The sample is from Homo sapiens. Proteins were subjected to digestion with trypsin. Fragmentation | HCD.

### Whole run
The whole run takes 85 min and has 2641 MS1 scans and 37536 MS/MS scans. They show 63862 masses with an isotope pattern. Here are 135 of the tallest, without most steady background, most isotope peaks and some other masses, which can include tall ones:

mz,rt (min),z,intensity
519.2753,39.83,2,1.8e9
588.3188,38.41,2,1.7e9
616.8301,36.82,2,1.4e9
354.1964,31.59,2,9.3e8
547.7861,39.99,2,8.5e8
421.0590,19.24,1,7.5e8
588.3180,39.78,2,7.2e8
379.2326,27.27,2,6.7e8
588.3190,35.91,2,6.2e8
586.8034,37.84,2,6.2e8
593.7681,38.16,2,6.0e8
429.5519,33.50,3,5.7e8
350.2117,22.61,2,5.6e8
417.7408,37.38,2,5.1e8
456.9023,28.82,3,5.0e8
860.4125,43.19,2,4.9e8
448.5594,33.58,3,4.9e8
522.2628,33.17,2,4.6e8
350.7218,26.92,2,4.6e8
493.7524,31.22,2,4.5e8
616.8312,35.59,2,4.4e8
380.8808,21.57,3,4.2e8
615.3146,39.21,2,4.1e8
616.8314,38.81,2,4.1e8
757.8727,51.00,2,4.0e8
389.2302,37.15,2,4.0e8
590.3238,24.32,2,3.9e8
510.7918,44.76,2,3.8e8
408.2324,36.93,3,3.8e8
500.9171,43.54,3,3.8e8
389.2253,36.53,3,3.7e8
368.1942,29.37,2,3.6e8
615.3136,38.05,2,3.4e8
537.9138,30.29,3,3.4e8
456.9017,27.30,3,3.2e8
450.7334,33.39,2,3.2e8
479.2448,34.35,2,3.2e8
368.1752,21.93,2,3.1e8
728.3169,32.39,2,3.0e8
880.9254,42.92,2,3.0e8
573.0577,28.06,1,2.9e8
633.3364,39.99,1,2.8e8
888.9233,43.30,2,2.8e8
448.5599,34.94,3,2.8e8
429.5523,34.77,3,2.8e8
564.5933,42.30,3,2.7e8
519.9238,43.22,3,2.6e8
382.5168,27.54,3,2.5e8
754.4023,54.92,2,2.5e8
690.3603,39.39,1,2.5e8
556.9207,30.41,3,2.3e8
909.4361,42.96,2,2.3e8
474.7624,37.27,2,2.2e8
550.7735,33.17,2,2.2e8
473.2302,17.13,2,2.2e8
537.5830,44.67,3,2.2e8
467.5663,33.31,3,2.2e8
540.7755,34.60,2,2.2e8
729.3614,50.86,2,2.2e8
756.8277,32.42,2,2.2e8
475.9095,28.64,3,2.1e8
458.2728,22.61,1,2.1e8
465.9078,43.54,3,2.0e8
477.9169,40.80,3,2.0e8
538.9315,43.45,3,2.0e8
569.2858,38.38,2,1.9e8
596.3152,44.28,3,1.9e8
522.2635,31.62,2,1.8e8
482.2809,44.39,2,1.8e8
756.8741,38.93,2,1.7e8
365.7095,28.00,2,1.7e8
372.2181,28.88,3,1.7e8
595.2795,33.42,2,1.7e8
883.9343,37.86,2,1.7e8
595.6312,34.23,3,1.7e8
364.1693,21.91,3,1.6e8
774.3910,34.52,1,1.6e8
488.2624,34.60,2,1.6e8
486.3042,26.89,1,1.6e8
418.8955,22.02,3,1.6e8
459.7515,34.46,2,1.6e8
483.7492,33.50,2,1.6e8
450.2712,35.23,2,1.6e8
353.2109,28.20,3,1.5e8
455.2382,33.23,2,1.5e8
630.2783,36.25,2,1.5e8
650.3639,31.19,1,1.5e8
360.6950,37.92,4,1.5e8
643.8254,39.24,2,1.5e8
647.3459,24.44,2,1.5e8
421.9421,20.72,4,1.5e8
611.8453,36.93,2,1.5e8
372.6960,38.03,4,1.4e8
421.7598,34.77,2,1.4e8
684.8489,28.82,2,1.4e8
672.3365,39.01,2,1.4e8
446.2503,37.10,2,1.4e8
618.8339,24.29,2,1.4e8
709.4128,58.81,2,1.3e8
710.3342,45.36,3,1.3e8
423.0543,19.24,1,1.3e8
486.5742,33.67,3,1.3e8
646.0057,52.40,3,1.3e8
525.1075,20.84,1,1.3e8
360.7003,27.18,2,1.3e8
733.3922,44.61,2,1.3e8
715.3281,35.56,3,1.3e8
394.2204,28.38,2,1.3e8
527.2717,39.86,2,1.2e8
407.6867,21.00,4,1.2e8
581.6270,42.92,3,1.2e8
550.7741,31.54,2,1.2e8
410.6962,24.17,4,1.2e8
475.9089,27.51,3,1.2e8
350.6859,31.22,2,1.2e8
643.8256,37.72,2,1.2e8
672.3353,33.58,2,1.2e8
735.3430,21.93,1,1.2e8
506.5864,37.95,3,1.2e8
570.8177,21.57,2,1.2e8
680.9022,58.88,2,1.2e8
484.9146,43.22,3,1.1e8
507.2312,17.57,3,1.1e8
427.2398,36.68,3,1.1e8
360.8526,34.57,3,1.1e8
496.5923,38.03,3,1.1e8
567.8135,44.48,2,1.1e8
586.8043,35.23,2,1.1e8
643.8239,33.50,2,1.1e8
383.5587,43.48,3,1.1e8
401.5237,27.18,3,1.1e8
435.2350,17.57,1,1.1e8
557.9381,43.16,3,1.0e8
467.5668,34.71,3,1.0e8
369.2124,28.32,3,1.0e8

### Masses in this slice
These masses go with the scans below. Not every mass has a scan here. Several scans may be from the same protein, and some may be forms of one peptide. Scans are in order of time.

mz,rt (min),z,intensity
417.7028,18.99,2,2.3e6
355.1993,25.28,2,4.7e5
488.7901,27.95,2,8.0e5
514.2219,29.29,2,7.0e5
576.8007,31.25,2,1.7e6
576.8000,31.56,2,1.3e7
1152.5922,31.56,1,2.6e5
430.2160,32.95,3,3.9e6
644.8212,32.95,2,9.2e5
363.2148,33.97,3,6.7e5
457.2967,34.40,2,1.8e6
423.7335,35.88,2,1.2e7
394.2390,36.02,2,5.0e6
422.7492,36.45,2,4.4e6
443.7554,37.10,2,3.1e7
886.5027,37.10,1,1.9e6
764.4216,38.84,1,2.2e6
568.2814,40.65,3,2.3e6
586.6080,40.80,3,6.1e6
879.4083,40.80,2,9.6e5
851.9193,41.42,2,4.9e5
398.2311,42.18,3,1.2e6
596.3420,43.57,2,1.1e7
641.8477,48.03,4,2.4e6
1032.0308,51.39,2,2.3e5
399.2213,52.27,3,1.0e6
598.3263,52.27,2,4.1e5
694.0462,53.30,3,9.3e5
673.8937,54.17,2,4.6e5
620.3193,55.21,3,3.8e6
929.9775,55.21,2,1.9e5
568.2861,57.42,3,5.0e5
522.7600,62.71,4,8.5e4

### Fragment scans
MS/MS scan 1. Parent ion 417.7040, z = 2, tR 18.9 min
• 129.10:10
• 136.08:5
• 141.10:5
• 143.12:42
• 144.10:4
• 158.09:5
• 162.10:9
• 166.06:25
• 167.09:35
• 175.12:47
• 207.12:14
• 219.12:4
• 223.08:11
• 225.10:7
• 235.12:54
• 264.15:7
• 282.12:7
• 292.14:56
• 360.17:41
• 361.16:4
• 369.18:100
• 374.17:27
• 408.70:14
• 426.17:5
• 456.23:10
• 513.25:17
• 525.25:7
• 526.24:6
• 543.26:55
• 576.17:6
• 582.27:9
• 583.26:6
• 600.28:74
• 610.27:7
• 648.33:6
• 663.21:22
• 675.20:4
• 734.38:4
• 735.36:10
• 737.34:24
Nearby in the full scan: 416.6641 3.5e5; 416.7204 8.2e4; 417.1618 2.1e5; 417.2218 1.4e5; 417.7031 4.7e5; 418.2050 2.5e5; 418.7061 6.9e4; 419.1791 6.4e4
Interpretation: PHGSSH[Carbamidomethyl]R 35%
Peak assignments: 175.12 y1, 456.23 y3, 543.26 y4, 600.28 y5, 737.34 y6, 369.18 y6^2+, 235.12 b2, 292.14 b3, 158.09 y1-NH3, 525.25 y4-H2O, 526.24 y4-NH3, 582.27 y5-H2O, 583.26 y5-NH3, 360.17 y6-H2O^2+, 361.16 b4-H2O, 207.12 a2, 264.15 a3, 408.70 p-H2O^2+, 282.12 SH[Carbamidomethyl] internal, 426.17 GSSH[Carbamidomethyl] internal

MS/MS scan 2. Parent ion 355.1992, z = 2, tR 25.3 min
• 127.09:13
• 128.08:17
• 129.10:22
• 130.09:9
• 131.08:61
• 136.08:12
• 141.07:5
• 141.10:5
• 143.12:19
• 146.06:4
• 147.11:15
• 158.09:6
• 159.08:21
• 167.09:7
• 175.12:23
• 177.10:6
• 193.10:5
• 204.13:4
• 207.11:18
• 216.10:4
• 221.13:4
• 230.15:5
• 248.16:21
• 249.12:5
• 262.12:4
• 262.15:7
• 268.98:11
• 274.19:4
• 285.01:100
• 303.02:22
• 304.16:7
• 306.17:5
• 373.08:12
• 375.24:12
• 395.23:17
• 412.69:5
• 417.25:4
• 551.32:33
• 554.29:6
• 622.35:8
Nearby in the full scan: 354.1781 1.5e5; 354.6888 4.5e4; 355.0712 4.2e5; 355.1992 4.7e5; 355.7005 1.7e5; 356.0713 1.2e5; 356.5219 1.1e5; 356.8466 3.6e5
Interpretation: SAGVFTK 99%
Source protein: Aldehyde dehydrogenase 1A1 (ALDH1A1, P00352)
Peak assignments: 147.11 y1, 248.16 y2, 395.23 y3, 551.32 y5, 622.35 y6, 159.08 b2, 216.10 b3, 129.10 y1-H2O, 130.09 y1-NH3, 230.15 y2-H2O, 141.07 b2-H2O, 131.08 a2, 304.16 GVF internal

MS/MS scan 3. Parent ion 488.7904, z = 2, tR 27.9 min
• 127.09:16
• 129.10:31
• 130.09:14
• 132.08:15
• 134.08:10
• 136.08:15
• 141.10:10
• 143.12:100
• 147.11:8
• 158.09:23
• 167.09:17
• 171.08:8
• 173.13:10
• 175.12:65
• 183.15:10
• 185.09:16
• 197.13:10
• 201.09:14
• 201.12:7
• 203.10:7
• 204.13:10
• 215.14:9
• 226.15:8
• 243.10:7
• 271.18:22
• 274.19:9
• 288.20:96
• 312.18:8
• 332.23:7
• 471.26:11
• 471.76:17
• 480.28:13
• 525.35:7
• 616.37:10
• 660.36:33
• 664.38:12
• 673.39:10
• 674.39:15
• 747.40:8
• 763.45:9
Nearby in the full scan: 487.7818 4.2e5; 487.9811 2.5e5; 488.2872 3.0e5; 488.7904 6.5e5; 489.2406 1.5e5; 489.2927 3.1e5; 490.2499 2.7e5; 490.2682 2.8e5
Interpretation: [Carbamidomethyl]-RVLVYGGR 80%
Source protein: Dihydropteridine reductase (QDPR, P09417), if the peptide is right
Peak assignments: 175.12 y1, 664.38 y6, 763.45 y7, 525.35 b4, 158.09 y1-NH3, 480.28 p-NH3^2+, 136.08 imm(Y)

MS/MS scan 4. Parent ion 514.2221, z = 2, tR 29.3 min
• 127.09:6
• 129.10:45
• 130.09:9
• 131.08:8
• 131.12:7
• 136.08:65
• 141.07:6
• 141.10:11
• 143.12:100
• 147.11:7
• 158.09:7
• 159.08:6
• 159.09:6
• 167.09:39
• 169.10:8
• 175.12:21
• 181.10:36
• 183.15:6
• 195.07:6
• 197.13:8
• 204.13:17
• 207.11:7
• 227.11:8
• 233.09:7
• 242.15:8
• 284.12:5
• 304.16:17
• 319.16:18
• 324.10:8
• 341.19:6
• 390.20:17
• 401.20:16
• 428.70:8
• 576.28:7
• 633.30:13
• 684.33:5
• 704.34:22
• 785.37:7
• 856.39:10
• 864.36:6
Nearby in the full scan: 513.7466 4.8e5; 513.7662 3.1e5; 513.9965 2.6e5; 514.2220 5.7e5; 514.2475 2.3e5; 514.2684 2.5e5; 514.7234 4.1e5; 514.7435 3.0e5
Interpretation: YC[Carbamidomethyl]AGWAD[Carbamidomethyl]K 75%
Source protein: Aldehyde dehydrogenase 1A1 (ALDH1A1, P00352), if the peptide is right
Peak assignments: 147.11 y1, 319.16 y2, 390.20 y3, 576.28 y4, 633.30 y5, 704.34 y6, 864.36 y7, 324.10 b2, 129.10 y1-H2O, 130.09 y1-NH3, 136.08 imm(Y), 159.09 imm(W)

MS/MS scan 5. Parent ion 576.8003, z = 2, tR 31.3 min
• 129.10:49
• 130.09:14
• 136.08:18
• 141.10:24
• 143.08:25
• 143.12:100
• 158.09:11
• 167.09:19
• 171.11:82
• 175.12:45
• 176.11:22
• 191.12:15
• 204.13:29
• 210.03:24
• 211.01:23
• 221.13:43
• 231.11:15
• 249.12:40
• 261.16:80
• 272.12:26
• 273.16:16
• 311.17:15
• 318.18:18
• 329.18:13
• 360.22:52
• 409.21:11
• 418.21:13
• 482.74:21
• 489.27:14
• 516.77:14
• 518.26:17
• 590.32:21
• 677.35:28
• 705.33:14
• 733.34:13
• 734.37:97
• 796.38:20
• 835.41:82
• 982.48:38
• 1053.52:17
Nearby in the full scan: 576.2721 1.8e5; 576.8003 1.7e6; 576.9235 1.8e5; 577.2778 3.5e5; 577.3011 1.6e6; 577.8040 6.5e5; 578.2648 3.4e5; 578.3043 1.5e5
Interpretation: none found

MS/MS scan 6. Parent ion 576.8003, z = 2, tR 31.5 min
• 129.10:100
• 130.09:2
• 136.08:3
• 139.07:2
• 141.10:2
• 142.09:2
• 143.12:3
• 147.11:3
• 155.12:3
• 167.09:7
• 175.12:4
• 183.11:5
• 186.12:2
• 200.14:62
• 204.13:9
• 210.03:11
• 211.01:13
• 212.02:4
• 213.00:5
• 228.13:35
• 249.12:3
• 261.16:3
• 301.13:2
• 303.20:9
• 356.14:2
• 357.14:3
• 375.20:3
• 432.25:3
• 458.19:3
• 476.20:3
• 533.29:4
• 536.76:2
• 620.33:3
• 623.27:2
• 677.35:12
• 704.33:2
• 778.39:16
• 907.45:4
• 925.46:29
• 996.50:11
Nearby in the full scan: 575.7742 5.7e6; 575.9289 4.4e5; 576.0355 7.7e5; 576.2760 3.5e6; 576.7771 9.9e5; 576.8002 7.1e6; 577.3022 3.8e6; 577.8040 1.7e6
Interpretation: [Carbamidomethyl]-VAFTGSTEVGK 85%
Source protein: Aldehyde dehydrogenase 1A1 (ALDH1A1, P00352)
Peak assignments: 147.11 y1, 204.13 y2, 303.20 y3, 432.25 y4, 533.29 y5, 620.33 y6, 677.35 y7, 778.39 y8, 925.46 y9, 996.50 y10, 228.13 b2, 375.20 b3, 130.09 y1-NH3, 186.12 y2-H2O, 907.45 y9-H2O, 129.10 a1, 200.14 a2, 249.12 FT internal

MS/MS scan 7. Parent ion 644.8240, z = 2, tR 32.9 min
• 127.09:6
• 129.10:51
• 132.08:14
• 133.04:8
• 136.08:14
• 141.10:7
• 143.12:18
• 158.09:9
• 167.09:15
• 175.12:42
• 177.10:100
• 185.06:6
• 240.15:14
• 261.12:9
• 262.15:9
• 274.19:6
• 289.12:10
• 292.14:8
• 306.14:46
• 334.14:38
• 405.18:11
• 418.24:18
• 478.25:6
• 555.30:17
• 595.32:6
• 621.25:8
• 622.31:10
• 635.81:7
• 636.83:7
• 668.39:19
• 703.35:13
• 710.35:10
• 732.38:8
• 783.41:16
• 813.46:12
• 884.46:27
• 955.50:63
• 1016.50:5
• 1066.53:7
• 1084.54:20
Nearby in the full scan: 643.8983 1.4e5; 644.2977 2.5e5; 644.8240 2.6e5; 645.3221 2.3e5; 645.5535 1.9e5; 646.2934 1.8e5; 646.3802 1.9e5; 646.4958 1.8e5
Interpretation: [Carbamidomethyl]-FEATDLHGVSR 85%
Source protein: Lengsin (LGSN, Q5TDP6)
Peak assignments: 175.12 y1, 262.15 y2, 418.24 y4, 555.30 y5, 668.39 y6, 783.41 y7, 884.46 y8, 955.50 y9, 478.25 y9^2+, 1084.54 y10, 334.14 b2, 405.18 b3, 621.25 b5, 158.09 y1-NH3, 1066.53 y10-H2O, 177.10 a1, 306.14 a2, 635.81 p-H2O^2+

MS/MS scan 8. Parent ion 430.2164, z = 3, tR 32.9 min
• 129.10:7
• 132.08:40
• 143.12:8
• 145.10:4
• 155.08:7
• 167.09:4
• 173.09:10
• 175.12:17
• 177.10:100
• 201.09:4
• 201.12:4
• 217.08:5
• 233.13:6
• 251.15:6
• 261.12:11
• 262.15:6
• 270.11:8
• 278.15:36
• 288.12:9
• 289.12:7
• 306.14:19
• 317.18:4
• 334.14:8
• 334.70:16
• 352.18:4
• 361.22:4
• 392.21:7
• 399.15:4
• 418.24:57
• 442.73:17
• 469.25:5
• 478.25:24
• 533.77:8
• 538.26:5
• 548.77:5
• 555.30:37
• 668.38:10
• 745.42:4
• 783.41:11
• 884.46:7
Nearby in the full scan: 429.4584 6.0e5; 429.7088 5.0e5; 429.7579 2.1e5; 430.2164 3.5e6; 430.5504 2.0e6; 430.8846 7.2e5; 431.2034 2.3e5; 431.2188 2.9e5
The same neutral mass as scan 7, in a different charge state and at about the same time. Shared peaks include that scan's y1, y2, y4, y5, y6, y7, y8 and y9^2+.
Interpretation: [Carbamidomethyl]-FEATDLHGVSR 60% / FE[Carbamidomethyl]ATDLHGVSR 10%
Positional isomers that this scan does not fully resolve.
Source protein: Lengsin (LGSN, Q5TDP6), if the peptide is right
Peak assignments, taking the likeliest candidate: 175.12 y1, 262.15 y2, 361.22 y3, 418.24 y4, 555.30 y5, 278.15 y5^2+, 668.38 y6, 334.70 y6^2+, 783.41 y7, 392.21 y7^2+, 884.46 y8, 442.73 y8^2+, 478.25 y9^2+, 334.14 b2, 469.25 y9-H2O^2+, 533.77 y10-H2O^2+, 177.10 a1, 306.14 a2, 145.10 AT-CO internal, 155.08 AT-H2O internal, 173.09 AT internal, 201.09 EA internal, 217.08 TD internal, 251.15 LH internal, 270.11 ATD-H2O internal, 288.12 ATD internal

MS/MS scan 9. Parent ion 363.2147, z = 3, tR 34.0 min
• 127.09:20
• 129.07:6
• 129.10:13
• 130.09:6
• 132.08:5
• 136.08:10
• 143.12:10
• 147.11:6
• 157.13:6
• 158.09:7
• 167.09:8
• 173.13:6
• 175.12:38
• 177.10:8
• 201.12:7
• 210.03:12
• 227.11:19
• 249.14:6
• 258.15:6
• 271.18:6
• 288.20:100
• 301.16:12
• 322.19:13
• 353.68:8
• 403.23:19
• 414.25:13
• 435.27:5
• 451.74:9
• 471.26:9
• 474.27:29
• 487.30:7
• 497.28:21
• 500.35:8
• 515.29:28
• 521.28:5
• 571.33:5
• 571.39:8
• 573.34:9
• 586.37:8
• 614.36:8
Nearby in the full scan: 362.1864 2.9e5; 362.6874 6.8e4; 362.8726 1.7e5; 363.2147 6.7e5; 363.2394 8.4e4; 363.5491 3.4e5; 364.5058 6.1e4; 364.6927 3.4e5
Interpretation: [Carbamidomethyl]-SRLTVADIR 75%
Source protein: Glucose-6-phosphate 1-dehydrogenase (G6PD, P11413), if the peptide is right
Peak assignments: 175.12 y1, 288.20 y2, 403.23 y3, 474.27 y4, 573.34 y5, 301.16 b2, 414.25 b3, 515.29 b4, 258.15 b4^2+, 614.36 b5, 158.09 y1-NH3, 271.18 y2-NH3, 497.28 b4-H2O, 249.14 b4-H2O^2+, 487.30 a4, 586.37 a5, 173.13 TV-CO internal, 201.12 TV internal

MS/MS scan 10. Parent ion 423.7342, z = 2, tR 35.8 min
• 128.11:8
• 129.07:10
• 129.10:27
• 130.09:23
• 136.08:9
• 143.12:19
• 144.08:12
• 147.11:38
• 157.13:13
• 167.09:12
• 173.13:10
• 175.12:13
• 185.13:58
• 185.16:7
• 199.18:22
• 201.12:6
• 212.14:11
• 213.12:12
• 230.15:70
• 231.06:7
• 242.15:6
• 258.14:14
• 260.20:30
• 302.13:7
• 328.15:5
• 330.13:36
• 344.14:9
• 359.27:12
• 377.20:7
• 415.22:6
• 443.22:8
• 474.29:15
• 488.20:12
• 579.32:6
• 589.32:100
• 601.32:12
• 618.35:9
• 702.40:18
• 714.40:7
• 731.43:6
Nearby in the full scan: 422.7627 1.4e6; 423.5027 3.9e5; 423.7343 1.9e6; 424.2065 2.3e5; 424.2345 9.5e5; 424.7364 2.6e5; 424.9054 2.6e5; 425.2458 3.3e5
Interpretation: [Carbamidomethyl]-SLDDVIK 80%
Source protein: Aldehyde dehydrogenase 1A1 (ALDH1A1, P00352), if the peptide is right
Peak assignments: 147.11 y1, 260.20 y2, 359.27 y3, 474.29 y4, 589.32 y5, 702.40 y6, 258.14 b2, 488.20 b4, 129.10 y1-H2O, 130.09 y1-NH3, 230.15 a2, 415.22 p-NH3^2+, 231.06 DD internal, 330.13 DDV internal, 344.14 LDD internal

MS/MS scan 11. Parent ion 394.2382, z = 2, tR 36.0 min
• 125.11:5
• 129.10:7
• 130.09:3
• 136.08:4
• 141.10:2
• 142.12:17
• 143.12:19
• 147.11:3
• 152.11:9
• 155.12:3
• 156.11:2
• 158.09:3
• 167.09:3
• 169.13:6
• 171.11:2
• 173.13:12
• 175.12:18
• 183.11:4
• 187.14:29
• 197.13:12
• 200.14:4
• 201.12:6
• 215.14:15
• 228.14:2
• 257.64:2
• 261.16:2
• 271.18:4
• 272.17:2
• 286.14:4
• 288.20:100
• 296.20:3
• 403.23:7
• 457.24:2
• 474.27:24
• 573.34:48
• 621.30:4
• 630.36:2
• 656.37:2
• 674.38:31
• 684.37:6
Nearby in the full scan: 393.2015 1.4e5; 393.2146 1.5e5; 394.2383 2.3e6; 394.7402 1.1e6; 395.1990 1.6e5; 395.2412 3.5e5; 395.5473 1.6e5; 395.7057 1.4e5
Interpretation: LTVADIR 99%
Source protein: Glucose-6-phosphate 1-dehydrogenase (G6PD, P11413) (or a close relative)
Peak assignments: 175.12 y1, 288.20 y2, 403.23 y3, 474.27 y4, 573.34 y5, 674.38 y6, 215.14 b2, 158.09 y1-NH3, 271.18 y2-NH3, 457.24 y4-NH3, 656.37 y6-H2O, 197.13 b2-H2O, 296.20 b3-H2O, 187.14 a2, 143.12 VA-CO internal, 171.11 VA internal, 173.13 TV-CO internal, 183.11 TV-H2O internal, 201.12 TV internal, 286.14 VAD internal

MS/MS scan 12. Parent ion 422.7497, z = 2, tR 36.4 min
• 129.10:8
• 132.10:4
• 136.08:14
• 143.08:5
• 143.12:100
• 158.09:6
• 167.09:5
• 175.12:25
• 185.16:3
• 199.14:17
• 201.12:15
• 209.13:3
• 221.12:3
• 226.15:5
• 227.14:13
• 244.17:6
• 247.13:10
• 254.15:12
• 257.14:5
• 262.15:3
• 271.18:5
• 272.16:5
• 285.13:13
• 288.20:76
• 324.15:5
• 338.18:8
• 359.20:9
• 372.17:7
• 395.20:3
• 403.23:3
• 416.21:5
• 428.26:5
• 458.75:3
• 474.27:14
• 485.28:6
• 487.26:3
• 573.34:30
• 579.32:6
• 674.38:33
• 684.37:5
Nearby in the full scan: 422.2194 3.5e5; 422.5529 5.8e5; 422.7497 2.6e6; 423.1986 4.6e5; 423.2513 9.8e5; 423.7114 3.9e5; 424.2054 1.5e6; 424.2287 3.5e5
Relative to scan 11, the neutral mass is about 57.02 Da heavier. Shared peaks include scan 11's y1, y2, y3, y4, y5 and y6. Moved by the same mass: scan 11's b2 to 272.16.
Interpretation: [Carbamidomethyl]-LTVADIR 90%
Source protein: Glucose-6-phosphate 1-dehydrogenase (G6PD, P11413) (or a close relative)
Peak assignments: 175.12 y1, 288.20 y2, 403.23 y3, 474.27 y4, 573.34 y5, 674.38 y6, 272.16 b2, 158.09 y1-NH3, 271.18 y2-NH3, 254.15 b2-H2O, 143.12 a1, 244.17 a2, 201.12 TV internal

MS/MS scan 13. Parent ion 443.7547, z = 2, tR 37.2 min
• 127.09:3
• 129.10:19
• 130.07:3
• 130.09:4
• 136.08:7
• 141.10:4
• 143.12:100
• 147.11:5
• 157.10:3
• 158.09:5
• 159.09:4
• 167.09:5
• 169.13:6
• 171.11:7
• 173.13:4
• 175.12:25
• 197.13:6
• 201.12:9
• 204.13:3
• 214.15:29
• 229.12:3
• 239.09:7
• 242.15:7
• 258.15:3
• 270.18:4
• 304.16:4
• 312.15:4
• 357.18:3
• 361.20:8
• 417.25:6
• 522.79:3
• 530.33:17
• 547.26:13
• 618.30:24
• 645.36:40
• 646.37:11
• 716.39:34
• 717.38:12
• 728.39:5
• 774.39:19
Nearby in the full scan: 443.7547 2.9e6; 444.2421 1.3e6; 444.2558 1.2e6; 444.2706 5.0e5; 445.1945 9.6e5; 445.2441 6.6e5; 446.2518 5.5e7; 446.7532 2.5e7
Interpretation: [Carbamidomethyl]-LADLIER 85%
Source protein: Aldehyde dehydrogenase 1A1 (ALDH1A1, P00352) (or a close relative)
Peak assignments: 175.12 y1, 304.16 y2, 417.25 y3, 530.33 y4, 645.36 y5, 716.39 y6, 171.11 b1, 242.15 b2, 357.18 b3, 158.09 y1-NH3, 143.12 a1, 214.15 a2, 201.12 DL-CO internal, 229.12 DL internal

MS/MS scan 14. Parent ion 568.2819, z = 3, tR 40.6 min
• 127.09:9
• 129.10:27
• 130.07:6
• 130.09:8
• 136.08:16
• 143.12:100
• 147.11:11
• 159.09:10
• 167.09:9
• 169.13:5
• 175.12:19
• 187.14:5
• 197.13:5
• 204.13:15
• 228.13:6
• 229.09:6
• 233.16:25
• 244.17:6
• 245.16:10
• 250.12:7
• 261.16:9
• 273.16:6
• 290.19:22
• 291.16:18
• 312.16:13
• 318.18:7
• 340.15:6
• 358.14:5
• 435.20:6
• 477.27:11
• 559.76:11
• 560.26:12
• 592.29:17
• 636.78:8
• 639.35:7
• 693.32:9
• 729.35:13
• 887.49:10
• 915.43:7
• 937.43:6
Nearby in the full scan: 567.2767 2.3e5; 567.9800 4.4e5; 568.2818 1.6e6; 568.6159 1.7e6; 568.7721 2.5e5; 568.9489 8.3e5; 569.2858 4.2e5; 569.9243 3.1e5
Interpretation: unassigned

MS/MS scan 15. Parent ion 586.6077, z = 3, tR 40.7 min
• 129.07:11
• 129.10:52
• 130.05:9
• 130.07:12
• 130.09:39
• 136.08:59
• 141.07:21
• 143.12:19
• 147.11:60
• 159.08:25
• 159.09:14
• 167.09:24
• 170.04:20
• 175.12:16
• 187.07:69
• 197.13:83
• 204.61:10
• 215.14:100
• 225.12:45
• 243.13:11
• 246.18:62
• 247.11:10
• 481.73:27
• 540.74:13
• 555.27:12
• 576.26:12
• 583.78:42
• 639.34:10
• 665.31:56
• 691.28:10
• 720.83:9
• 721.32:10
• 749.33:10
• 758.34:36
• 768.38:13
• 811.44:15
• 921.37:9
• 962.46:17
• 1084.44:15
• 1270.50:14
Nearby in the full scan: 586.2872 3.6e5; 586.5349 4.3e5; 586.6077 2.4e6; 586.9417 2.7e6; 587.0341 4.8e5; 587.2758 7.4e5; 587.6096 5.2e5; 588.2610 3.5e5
Interpretation: ELGEYGFH[Carbamidomethyl]EYTEVK 75%
Source protein: Aldehyde dehydrogenase 1A1 (ALDH1A1, P00352), if the peptide is right
Peak assignments: 147.11 y1, 246.18 y2, 639.34 y5, 768.38 y6, 962.46 y7, 481.73 y7^2+, 555.27 y8^2+, 583.78 y9^2+, 665.31 y10^2+, 758.34 y12^2+, 243.13 b2, 129.10 y1-H2O, 130.09 y1-NH3, 720.83 y11-H2O^2+, 721.32 y11-NH3^2+, 749.33 y12-H2O^2+, 225.12 b2-H2O, 215.14 a2, 159.08 GE-CO internal, 187.07 GE internal, 136.08 imm(Y)

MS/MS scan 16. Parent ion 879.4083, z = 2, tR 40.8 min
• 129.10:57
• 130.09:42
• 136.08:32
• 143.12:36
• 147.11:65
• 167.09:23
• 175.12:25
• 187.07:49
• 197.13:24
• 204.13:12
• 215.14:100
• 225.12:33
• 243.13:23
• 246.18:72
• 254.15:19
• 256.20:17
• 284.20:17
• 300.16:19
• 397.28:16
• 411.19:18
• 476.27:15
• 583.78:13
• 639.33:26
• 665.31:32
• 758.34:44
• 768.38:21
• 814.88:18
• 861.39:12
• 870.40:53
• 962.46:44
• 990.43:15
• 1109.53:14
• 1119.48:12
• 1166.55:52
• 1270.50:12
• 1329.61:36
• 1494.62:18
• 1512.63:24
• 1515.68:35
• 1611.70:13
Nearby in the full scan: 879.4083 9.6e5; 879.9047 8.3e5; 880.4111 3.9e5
Interpretation: ELGEYGFH[Carbamidomethyl]EYTEVK 90%
Source protein: Aldehyde dehydrogenase 1A1 (ALDH1A1, P00352)
Peak assignments: 147.11 y1, 246.18 y2, 476.27 y4, 639.33 y5, 768.38 y6, 962.46 y7, 1109.53 y8, 1166.55 y9, 583.78 y9^2+, 1329.61 y10, 665.31 y10^2+, 1515.68 y12, 758.34 y12^2+, 814.88 y13^2+, 243.13 b2, 300.16 b3, 990.43 b8, 1119.48 b9, 1512.63 b12, 1611.70 b13, 129.10 y1-H2O, 130.09 y1-NH3, 225.12 b2-H2O, 411.19 b4-H2O, 1494.62 b12-H2O, 215.14 a2, 870.40 p-H2O^2+, 187.07 GE internal, 136.08 imm(Y)

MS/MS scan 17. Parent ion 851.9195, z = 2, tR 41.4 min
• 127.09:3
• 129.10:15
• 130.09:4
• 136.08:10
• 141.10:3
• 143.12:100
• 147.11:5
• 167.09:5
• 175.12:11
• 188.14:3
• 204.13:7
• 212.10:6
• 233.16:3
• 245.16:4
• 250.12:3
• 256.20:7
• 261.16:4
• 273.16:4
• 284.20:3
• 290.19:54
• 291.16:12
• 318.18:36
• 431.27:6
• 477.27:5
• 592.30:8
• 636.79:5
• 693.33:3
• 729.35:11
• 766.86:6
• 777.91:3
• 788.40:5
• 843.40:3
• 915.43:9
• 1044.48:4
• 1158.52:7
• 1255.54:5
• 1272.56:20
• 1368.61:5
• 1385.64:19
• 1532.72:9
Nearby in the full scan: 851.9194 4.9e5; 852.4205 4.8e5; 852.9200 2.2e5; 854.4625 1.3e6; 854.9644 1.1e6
Interpretation: [Carbamidomethyl]-IFINNEWHDSVSGK 80%
Source protein: Aldehyde dehydrogenase 1A1 (ALDH1A1, P00352), if the peptide is right
Peak assignments: 147.11 y1, 204.13 y2, 291.16 y3, 477.27 y5, 592.30 y6, 729.35 y7, 915.43 y8, 1044.48 y9, 1158.52 y10, 1272.56 y11, 636.79 y11^2+, 1385.64 y12, 693.33 y12^2+, 1532.72 y13, 766.86 y13^2+, 318.18 b2, 431.27 b3, 788.40 b6, 129.10 y1-H2O, 130.09 y1-NH3, 273.16 y3-H2O, 1255.54 y11-NH3, 1368.61 y12-NH3, 143.12 a1, 290.19 a2, 843.40 p-NH3^2+, 233.16 FI-CO internal, 261.16 FI internal

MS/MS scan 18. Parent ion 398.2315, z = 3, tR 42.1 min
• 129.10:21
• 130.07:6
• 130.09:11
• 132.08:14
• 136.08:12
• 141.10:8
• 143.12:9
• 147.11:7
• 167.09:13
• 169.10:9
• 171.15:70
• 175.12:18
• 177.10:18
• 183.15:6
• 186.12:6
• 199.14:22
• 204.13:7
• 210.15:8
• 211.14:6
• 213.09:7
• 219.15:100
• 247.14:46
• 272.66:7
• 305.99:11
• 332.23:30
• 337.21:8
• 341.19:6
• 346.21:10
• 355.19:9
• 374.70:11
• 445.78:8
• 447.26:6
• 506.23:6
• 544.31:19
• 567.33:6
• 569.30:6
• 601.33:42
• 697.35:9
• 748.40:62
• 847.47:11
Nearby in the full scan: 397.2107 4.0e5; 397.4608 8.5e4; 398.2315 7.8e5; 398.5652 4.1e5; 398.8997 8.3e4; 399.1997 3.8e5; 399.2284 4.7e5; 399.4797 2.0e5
Interpretation: VVFVFGPDK[Carbamidomethyl]K 75%
Source protein: Peroxiredoxin-6 (PRDX6, P30041), if the peptide is right
Peak assignments: 147.11 y1, 332.23 y2, 447.26 y3, 544.31 y4, 272.66 y4^2+, 601.33 y5, 748.40 y6, 374.70 y6^2+, 847.47 y7, 199.14 b2, 346.21 b3, 129.10 y1-H2O, 130.09 y1-NH3, 171.15 a2, 213.09 PD internal, 219.15 VF-CO internal, 247.14 VF internal

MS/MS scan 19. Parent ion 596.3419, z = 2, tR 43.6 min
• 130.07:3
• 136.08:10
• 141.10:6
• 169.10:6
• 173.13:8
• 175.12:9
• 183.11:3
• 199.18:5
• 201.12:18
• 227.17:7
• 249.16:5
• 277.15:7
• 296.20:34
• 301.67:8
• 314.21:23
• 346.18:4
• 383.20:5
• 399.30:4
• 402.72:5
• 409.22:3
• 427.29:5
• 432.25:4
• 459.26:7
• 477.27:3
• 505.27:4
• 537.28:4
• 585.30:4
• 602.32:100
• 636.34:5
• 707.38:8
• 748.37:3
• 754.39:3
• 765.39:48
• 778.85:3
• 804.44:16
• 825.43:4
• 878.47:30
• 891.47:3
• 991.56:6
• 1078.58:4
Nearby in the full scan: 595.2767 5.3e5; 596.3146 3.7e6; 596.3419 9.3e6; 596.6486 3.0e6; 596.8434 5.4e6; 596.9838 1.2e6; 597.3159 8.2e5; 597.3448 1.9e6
Interpretation: LSILYPATTGR 99%
Source protein: Peroxiredoxin-6 (PRDX6, P30041)
Peak assignments: 175.12 y1, 505.27 y5, 602.32 y6, 301.67 y6^2+, 765.39 y7, 383.20 y7^2+, 878.47 y8, 991.56 y9, 1078.58 y10, 201.12 b2, 314.21 b3, 427.29 b4, 585.30 y6-NH3, 183.11 b2-H2O, 296.20 b3-H2O, 173.13 a2, 399.30 a4, 141.10 PA-CO internal, 169.10 PA internal, 199.18 IL-CO internal, 227.17 IL internal, 249.16 LY-CO internal, 277.15 LY internal, 477.27 SILY internal, 136.08 imm(Y)

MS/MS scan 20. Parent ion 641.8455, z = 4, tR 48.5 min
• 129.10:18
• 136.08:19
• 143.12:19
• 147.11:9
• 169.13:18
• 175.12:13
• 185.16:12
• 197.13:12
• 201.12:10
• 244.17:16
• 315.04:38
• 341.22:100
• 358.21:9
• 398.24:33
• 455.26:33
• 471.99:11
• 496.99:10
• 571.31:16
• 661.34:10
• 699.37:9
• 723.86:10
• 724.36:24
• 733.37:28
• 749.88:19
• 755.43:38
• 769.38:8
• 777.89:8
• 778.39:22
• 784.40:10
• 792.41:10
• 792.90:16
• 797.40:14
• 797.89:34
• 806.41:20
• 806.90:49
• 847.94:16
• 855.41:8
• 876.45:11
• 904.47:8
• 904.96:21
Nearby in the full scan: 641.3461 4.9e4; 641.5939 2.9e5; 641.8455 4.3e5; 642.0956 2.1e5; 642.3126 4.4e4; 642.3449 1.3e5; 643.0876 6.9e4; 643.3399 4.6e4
Interpretation: EGGLLTLAGAKAALDGTPGMIGYGMAK with an M+1 precursor 50%
Source protein: Dihydropteridine reductase (QDPR, P09417), if the peptide is right
Peak assignments: 147.11 y1, 876.45 y18^2+, 904.96 y19^2+, 571.31 b6, 755.43 b8, 129.10 y1-H2O, 201.12 y2-NH3, 904.47 b20-NH3^2+, 136.08 imm(Y)

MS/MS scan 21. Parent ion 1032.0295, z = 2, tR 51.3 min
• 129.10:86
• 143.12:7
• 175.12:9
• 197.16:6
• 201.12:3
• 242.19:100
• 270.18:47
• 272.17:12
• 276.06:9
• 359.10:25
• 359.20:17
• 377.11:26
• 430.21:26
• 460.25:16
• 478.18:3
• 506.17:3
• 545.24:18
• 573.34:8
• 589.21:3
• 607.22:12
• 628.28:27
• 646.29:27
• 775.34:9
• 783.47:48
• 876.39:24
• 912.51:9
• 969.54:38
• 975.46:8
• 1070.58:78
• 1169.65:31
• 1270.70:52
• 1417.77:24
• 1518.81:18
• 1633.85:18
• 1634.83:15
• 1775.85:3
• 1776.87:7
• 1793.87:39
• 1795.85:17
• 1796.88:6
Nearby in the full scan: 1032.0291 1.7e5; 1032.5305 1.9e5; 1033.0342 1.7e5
Interpretation: [Carbamidomethyl]-VIC[Carbamidomethyl]DTFTVTGEPLLTSPR 60%
Source protein: Lengsin (LGSN, Q5TDP6), if the peptide is right
Peak assignments: 175.12 y1, 272.17 y2, 359.20 y3, 460.25 y4, 573.34 y5, 783.47 y7, 912.51 y8, 969.54 y9, 1070.58 y10, 1169.65 y11, 1270.70 y12, 1417.77 y13, 1518.81 y14, 1633.85 y15, 1793.87 y16, 270.18 b2, 430.21 b3, 545.24 b4, 646.29 b5, 1775.85 y16-H2O, 628.28 b5-H2O, 775.34 b6-H2O, 876.39 b7-H2O, 975.46 b8-H2O, 129.10 a1, 242.19 a2, 201.12 TV internal, 276.06 C[Carbamidomethyl]D internal, 359.10 C[Carbamidomethyl]DT-H2O internal, 377.11 C[Carbamidomethyl]DT internal

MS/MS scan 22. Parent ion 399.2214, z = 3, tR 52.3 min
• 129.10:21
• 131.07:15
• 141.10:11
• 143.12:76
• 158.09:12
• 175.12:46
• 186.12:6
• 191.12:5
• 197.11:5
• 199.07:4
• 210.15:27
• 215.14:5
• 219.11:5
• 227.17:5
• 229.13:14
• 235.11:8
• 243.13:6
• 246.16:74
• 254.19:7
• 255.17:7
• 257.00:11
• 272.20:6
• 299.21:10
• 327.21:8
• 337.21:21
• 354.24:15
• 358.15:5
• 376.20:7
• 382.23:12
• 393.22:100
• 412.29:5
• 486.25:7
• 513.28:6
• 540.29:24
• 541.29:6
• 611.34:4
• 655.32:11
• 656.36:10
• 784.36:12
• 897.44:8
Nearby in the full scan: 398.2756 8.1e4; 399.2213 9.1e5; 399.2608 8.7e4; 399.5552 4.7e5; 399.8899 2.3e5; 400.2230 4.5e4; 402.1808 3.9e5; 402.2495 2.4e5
Interpretation: [Carbamidomethyl]-LKLEDFFAR 90%
Source protein: Glucose-6-phosphate 1-dehydrogenase (G6PD, P11413)
Peak assignments: 175.12 y1, 246.16 y2, 393.22 y3, 197.11 y3^2+, 540.29 y4, 655.32 y5, 784.36 y6, 897.44 y7, 513.28 y8^2+, 299.21 b2, 412.29 b3, 656.36 b5, 158.09 y1-NH3, 229.13 y2-NH3, 376.20 y3-NH3, 141.10 b2-H2O^2+, 143.12 a1, 191.12 FA-CO internal, 215.14 LE-CO internal, 219.11 FA internal, 243.13 LE internal, 486.25 KLED internal

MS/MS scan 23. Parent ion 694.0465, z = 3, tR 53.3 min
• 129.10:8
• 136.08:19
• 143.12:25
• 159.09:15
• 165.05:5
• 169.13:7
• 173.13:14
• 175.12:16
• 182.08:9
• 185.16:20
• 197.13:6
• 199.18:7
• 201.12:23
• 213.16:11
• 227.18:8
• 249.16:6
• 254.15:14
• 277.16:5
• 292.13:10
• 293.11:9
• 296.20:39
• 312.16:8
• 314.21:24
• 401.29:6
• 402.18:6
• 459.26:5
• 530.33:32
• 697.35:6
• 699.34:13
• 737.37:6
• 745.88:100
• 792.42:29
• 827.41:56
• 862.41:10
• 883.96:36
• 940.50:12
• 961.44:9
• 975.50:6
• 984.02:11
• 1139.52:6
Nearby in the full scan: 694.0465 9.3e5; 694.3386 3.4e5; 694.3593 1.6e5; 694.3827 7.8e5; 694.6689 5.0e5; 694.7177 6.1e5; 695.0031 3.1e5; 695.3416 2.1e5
Compared with scan 19, the neutral mass is about 888.45 Da heavier. The peaks in common include scan 19's b2, b3 and y1. Shifted by that mass, divided by the ion's charge: scan 19's y6^2+ to 745.88 (y13^2+ here), y7^2+ to 827.41 (y14^2+ here).
Interpretation: LSILYPATTGRN[Deamidated]FDEILR 95%
Source protein: Peroxiredoxin-6 (PRDX6, P30041)
Peak assignments: 175.12 y1, 401.29 y3, 530.33 y4, 792.42 y6, 697.35 y12^2+, 745.88 y13^2+, 827.41 y14^2+, 883.96 y15^2+, 940.50 y16^2+, 984.02 y17^2+, 201.12 b2, 314.21 b3, 737.37 y13-NH3^2+, 975.50 y17-NH3^2+, 296.20 b3-H2O, 173.13 a2, 199.18 IL-CO internal, 227.18 IL internal, 249.16 LY-CO internal, 277.16 LY internal, 136.08 imm(Y)

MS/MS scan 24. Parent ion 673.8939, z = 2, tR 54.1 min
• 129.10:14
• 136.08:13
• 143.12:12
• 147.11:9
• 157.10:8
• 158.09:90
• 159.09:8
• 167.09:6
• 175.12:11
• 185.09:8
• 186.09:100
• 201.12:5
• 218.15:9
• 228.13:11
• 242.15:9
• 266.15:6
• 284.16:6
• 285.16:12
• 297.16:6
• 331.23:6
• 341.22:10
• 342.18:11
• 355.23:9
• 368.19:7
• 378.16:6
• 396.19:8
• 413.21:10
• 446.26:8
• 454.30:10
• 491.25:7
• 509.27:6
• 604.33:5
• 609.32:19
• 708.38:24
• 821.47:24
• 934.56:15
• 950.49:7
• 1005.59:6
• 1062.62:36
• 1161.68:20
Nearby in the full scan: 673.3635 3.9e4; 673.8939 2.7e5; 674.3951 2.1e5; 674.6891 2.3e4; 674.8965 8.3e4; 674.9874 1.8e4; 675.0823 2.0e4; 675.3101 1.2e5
Interpretation: [Carbamidomethyl]-GAVGALLVYDIAK 65%
Source protein: Ras-related protein Rab-11B (RAB11B, Q15907) (or a close relative), if the peptide is right
Peak assignments: 147.11 y1, 218.15 y2, 331.23 y3, 446.26 y4, 609.32 y5, 708.38 y6, 821.47 y7, 934.56 y8, 1005.59 y9, 1062.62 y10, 1161.68 y11, 186.09 b2, 285.16 b3, 342.18 b4, 413.21 b5, 129.10 y1-H2O, 201.12 y2-NH3, 158.09 a2, 157.10 VG internal, 228.13 AVG internal, 242.15 GAL internal, 341.22 VGAL internal, 355.23 GALL internal, 378.16 VYD internal, 491.25 LVYD internal, 136.08 imm(Y)

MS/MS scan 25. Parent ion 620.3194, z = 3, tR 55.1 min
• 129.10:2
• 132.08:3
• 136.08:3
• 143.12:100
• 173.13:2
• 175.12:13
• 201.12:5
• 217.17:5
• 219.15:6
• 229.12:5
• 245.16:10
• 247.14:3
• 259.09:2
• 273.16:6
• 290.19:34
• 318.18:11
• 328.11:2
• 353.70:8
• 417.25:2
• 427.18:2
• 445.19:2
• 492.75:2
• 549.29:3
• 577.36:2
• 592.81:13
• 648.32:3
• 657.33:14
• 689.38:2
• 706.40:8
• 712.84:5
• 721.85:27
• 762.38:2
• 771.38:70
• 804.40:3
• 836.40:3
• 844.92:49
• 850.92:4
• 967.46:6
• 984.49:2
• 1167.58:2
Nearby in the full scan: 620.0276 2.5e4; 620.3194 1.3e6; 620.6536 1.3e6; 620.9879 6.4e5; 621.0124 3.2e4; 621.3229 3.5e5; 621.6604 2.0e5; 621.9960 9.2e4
Interpretation: [Carbamidomethyl]-IFVEESIYDEFVRR 85%
Source protein: Aldehyde dehydrogenase 1A1 (ALDH1A1, P00352)
Peak assignments: 175.12 y1, 577.36 y4, 706.40 y5, 353.70 y5^2+, 984.49 y7, 492.75 y7^2+, 549.29 y8^2+, 592.81 y9^2+, 657.33 y10^2+, 721.85 y11^2+, 771.38 y12^2+, 844.92 y13^2+, 318.18 b2, 417.25 b3, 689.38 y5-NH3, 804.40 y6-NH3, 967.46 y7-NH3, 1167.58 y9-NH3, 648.32 y10-H2O^2+, 712.84 y11-H2O^2+, 836.40 y13-NH3^2+, 143.12 a1, 290.19 a2, 173.13 SI-CO internal, 201.12 SI internal, 219.15 FV-CO internal, 229.12 VE internal, 247.14 FV internal, 259.09 EE internal, 445.19 VEES internal, 136.08 imm(Y)

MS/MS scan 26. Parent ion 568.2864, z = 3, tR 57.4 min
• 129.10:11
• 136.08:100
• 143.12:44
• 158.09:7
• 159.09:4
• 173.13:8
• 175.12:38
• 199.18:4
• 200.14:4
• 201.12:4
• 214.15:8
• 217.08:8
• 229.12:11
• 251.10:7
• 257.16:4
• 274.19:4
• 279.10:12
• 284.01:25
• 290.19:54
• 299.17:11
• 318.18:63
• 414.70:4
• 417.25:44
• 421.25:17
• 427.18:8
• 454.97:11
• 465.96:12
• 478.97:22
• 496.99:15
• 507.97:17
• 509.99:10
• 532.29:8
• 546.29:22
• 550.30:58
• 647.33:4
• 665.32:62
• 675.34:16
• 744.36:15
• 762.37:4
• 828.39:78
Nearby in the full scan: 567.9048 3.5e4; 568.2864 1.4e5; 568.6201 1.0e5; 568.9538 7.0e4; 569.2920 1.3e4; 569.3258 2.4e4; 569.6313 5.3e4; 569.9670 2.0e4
Compared with scan 25, this peptide measures about 156.10 Da lighter. Shared peaks include that scan's b2, b3 and y1. Moved by the same mass, divided by the ion's charge: that scan's y4 to 421.25 (y3 here), y5 to 550.30 (y4 here), y7 to 828.39 (y6 here), y7^2+ to 414.70 (y6^2+ here).
Interpretation: [Carbamidomethyl]-IFVEESIYDEFVR 75%
Source protein: Aldehyde dehydrogenase 1A1 (ALDH1A1, P00352), if the peptide is right
Peak assignments: 175.12 y1, 274.19 y2, 421.25 y3, 550.30 y4, 665.32 y5, 828.39 y6, 414.70 y6^2+, 318.18 b2, 417.25 b3, 546.29 b4, 675.34 b5, 762.37 b6, 158.09 y1-NH3, 257.16 y2-NH3, 532.29 y4-H2O, 744.36 b6-H2O, 143.12 a1, 290.19 a2, 173.13 SI-CO internal, 201.12 SI internal, 217.08 ES internal, 229.12 VE internal, 251.10 YD-CO internal, 279.10 YD internal, 136.08 imm(Y)

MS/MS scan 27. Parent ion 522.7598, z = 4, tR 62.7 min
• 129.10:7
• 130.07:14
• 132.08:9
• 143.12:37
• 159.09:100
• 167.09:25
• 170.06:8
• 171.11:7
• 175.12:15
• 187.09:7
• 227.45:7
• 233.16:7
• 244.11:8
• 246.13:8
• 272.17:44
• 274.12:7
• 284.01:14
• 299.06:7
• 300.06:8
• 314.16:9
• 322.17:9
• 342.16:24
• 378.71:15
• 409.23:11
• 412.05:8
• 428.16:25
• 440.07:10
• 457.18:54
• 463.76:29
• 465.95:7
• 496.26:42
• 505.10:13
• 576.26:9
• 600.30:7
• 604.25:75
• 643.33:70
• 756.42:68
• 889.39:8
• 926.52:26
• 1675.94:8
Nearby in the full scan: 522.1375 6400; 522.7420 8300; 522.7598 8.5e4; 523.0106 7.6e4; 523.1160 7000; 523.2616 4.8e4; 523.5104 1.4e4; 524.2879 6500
Interpretation: [Carbamidomethyl]-FHDFLGDSWGILFSHPR 60% / FH[Carbamidomethyl]DFLGDSWGILFSHPR 15%
Positional isomers that this scan does not fully resolve.
Source protein: Peroxiredoxin-6 (PRDX6, P30041), if the peptide is right
Peak assignments, taking the likeliest candidate: 175.12 y1, 272.17 y2, 409.23 y3, 496.26 y4, 643.33 y5, 322.17 y5^2+, 756.42 y6, 378.71 y6^2+, 926.52 y8, 463.76 y8^2+, 342.16 b2, 457.18 b3, 604.25 b4, 889.39 b7, 314.16 a2, 576.26 a4, 143.12 LG-CO internal, 171.11 LG internal, 244.11 WG internal, 246.13 SW-CO internal, 274.12 SW internal, 159.09 imm(W)

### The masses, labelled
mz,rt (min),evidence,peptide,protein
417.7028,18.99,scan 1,PHGSSH[Carbamidomethyl]R (only a guess),-
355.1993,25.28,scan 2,SAGVFTK,ALDH1A1
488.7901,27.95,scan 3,[Carbamidomethyl]-RVLVYGGR (uncertain),"QDPR, if the peptide is right"
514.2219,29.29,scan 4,YC[Carbamidomethyl]AGWAD[Carbamidomethyl]K (uncertain),"ALDH1A1, if the peptide is right"
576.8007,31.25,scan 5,unknown,-
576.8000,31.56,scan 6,[Carbamidomethyl]-VAFTGSTEVGK,ALDH1A1
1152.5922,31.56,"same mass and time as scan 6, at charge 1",[Carbamidomethyl]-VAFTGSTEVGK,ALDH1A1
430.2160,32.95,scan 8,[Carbamidomethyl]-FEATDLHGVSR (uncertain),"LGSN, if the peptide is right"
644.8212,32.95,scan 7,[Carbamidomethyl]-FEATDLHGVSR,LGSN
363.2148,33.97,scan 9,[Carbamidomethyl]-SRLTVADIR (uncertain),"G6PD, if the peptide is right"
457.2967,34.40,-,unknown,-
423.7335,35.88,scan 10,[Carbamidomethyl]-SLDDVIK (uncertain),"ALDH1A1, if the peptide is right"
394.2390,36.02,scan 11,LTVADIR,G6PD (or a close relative)
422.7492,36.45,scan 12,[Carbamidomethyl]-LTVADIR,G6PD (or a close relative)
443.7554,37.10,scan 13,[Carbamidomethyl]-LADLIER,ALDH1A1 (or a close relative)
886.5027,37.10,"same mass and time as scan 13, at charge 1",[Carbamidomethyl]-LADLIER,ALDH1A1 (or a close relative)
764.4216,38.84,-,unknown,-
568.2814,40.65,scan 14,unknown,-
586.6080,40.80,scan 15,ELGEYGFH[Carbamidomethyl]EYTEVK (uncertain),"ALDH1A1, if the peptide is right"
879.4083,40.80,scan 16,ELGEYGFH[Carbamidomethyl]EYTEVK,ALDH1A1
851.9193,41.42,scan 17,[Carbamidomethyl]-IFINNEWHDSVSGK (uncertain),"ALDH1A1, if the peptide is right"
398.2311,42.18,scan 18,VVFVFGPDK[Carbamidomethyl]K (uncertain),"PRDX6, if the peptide is right"
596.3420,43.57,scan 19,LSILYPATTGR,PRDX6
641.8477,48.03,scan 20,EGGLLTLAGAKAALDGTPGMIGYGMAK with an M+1 precursor (uncertain),"QDPR, if the peptide is right"
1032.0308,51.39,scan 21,[Carbamidomethyl]-VIC[Carbamidomethyl]DTFTVTGEPLLTSPR (uncertain),"LGSN, if the peptide is right"
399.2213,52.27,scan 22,[Carbamidomethyl]-LKLEDFFAR,G6PD
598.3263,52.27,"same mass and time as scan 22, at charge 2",[Carbamidomethyl]-LKLEDFFAR,G6PD
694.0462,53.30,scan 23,LSILYPATTGRN[Deamidated]FDEILR,PRDX6
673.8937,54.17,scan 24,[Carbamidomethyl]-GAVGALLVYDIAK (uncertain),"RAB11B (or a close relative), if the peptide is right"
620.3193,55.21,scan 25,[Carbamidomethyl]-IFVEESIYDEFVRR,ALDH1A1
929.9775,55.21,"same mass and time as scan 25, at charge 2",[Carbamidomethyl]-IFVEESIYDEFVRR,ALDH1A1
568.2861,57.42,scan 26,[Carbamidomethyl]-IFVEESIYDEFVR (uncertain),"ALDH1A1, if the peptide is right"
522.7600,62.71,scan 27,[Carbamidomethyl]-FHDFLGDSWGILFSHPR (uncertain),"PRDX6, if the peptide is right"

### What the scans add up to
- Scans 2, 6, 13, 16 and 25: 5 peptides of Aldehyde dehydrogenase 1A1 (ALDH1A1, P00352). These scans cover residues 92-98, 242-252, 309-322, 429-435 and 477-490 of its 501 residues. 1 of the peptides could also come from a close relative. Scans 4, 10, 15, 17 and 26 may belong here too.
- Scans 11, 12 and 22: 2 peptides of Glucose-6-phosphate 1-dehydrogenase (G6PD, P11413). These scans cover residues 75-81 and 96-104 of its 515 residues. 1 of the peptides could also come from a close relative. Scan 9 may belong here too.
- Scans 19 and 23: 2 peptides of Peroxiredoxin-6 (PRDX6, P30041). These scans cover residues 145-162 of its 224 residues. Scans 18 and 27 may belong here too.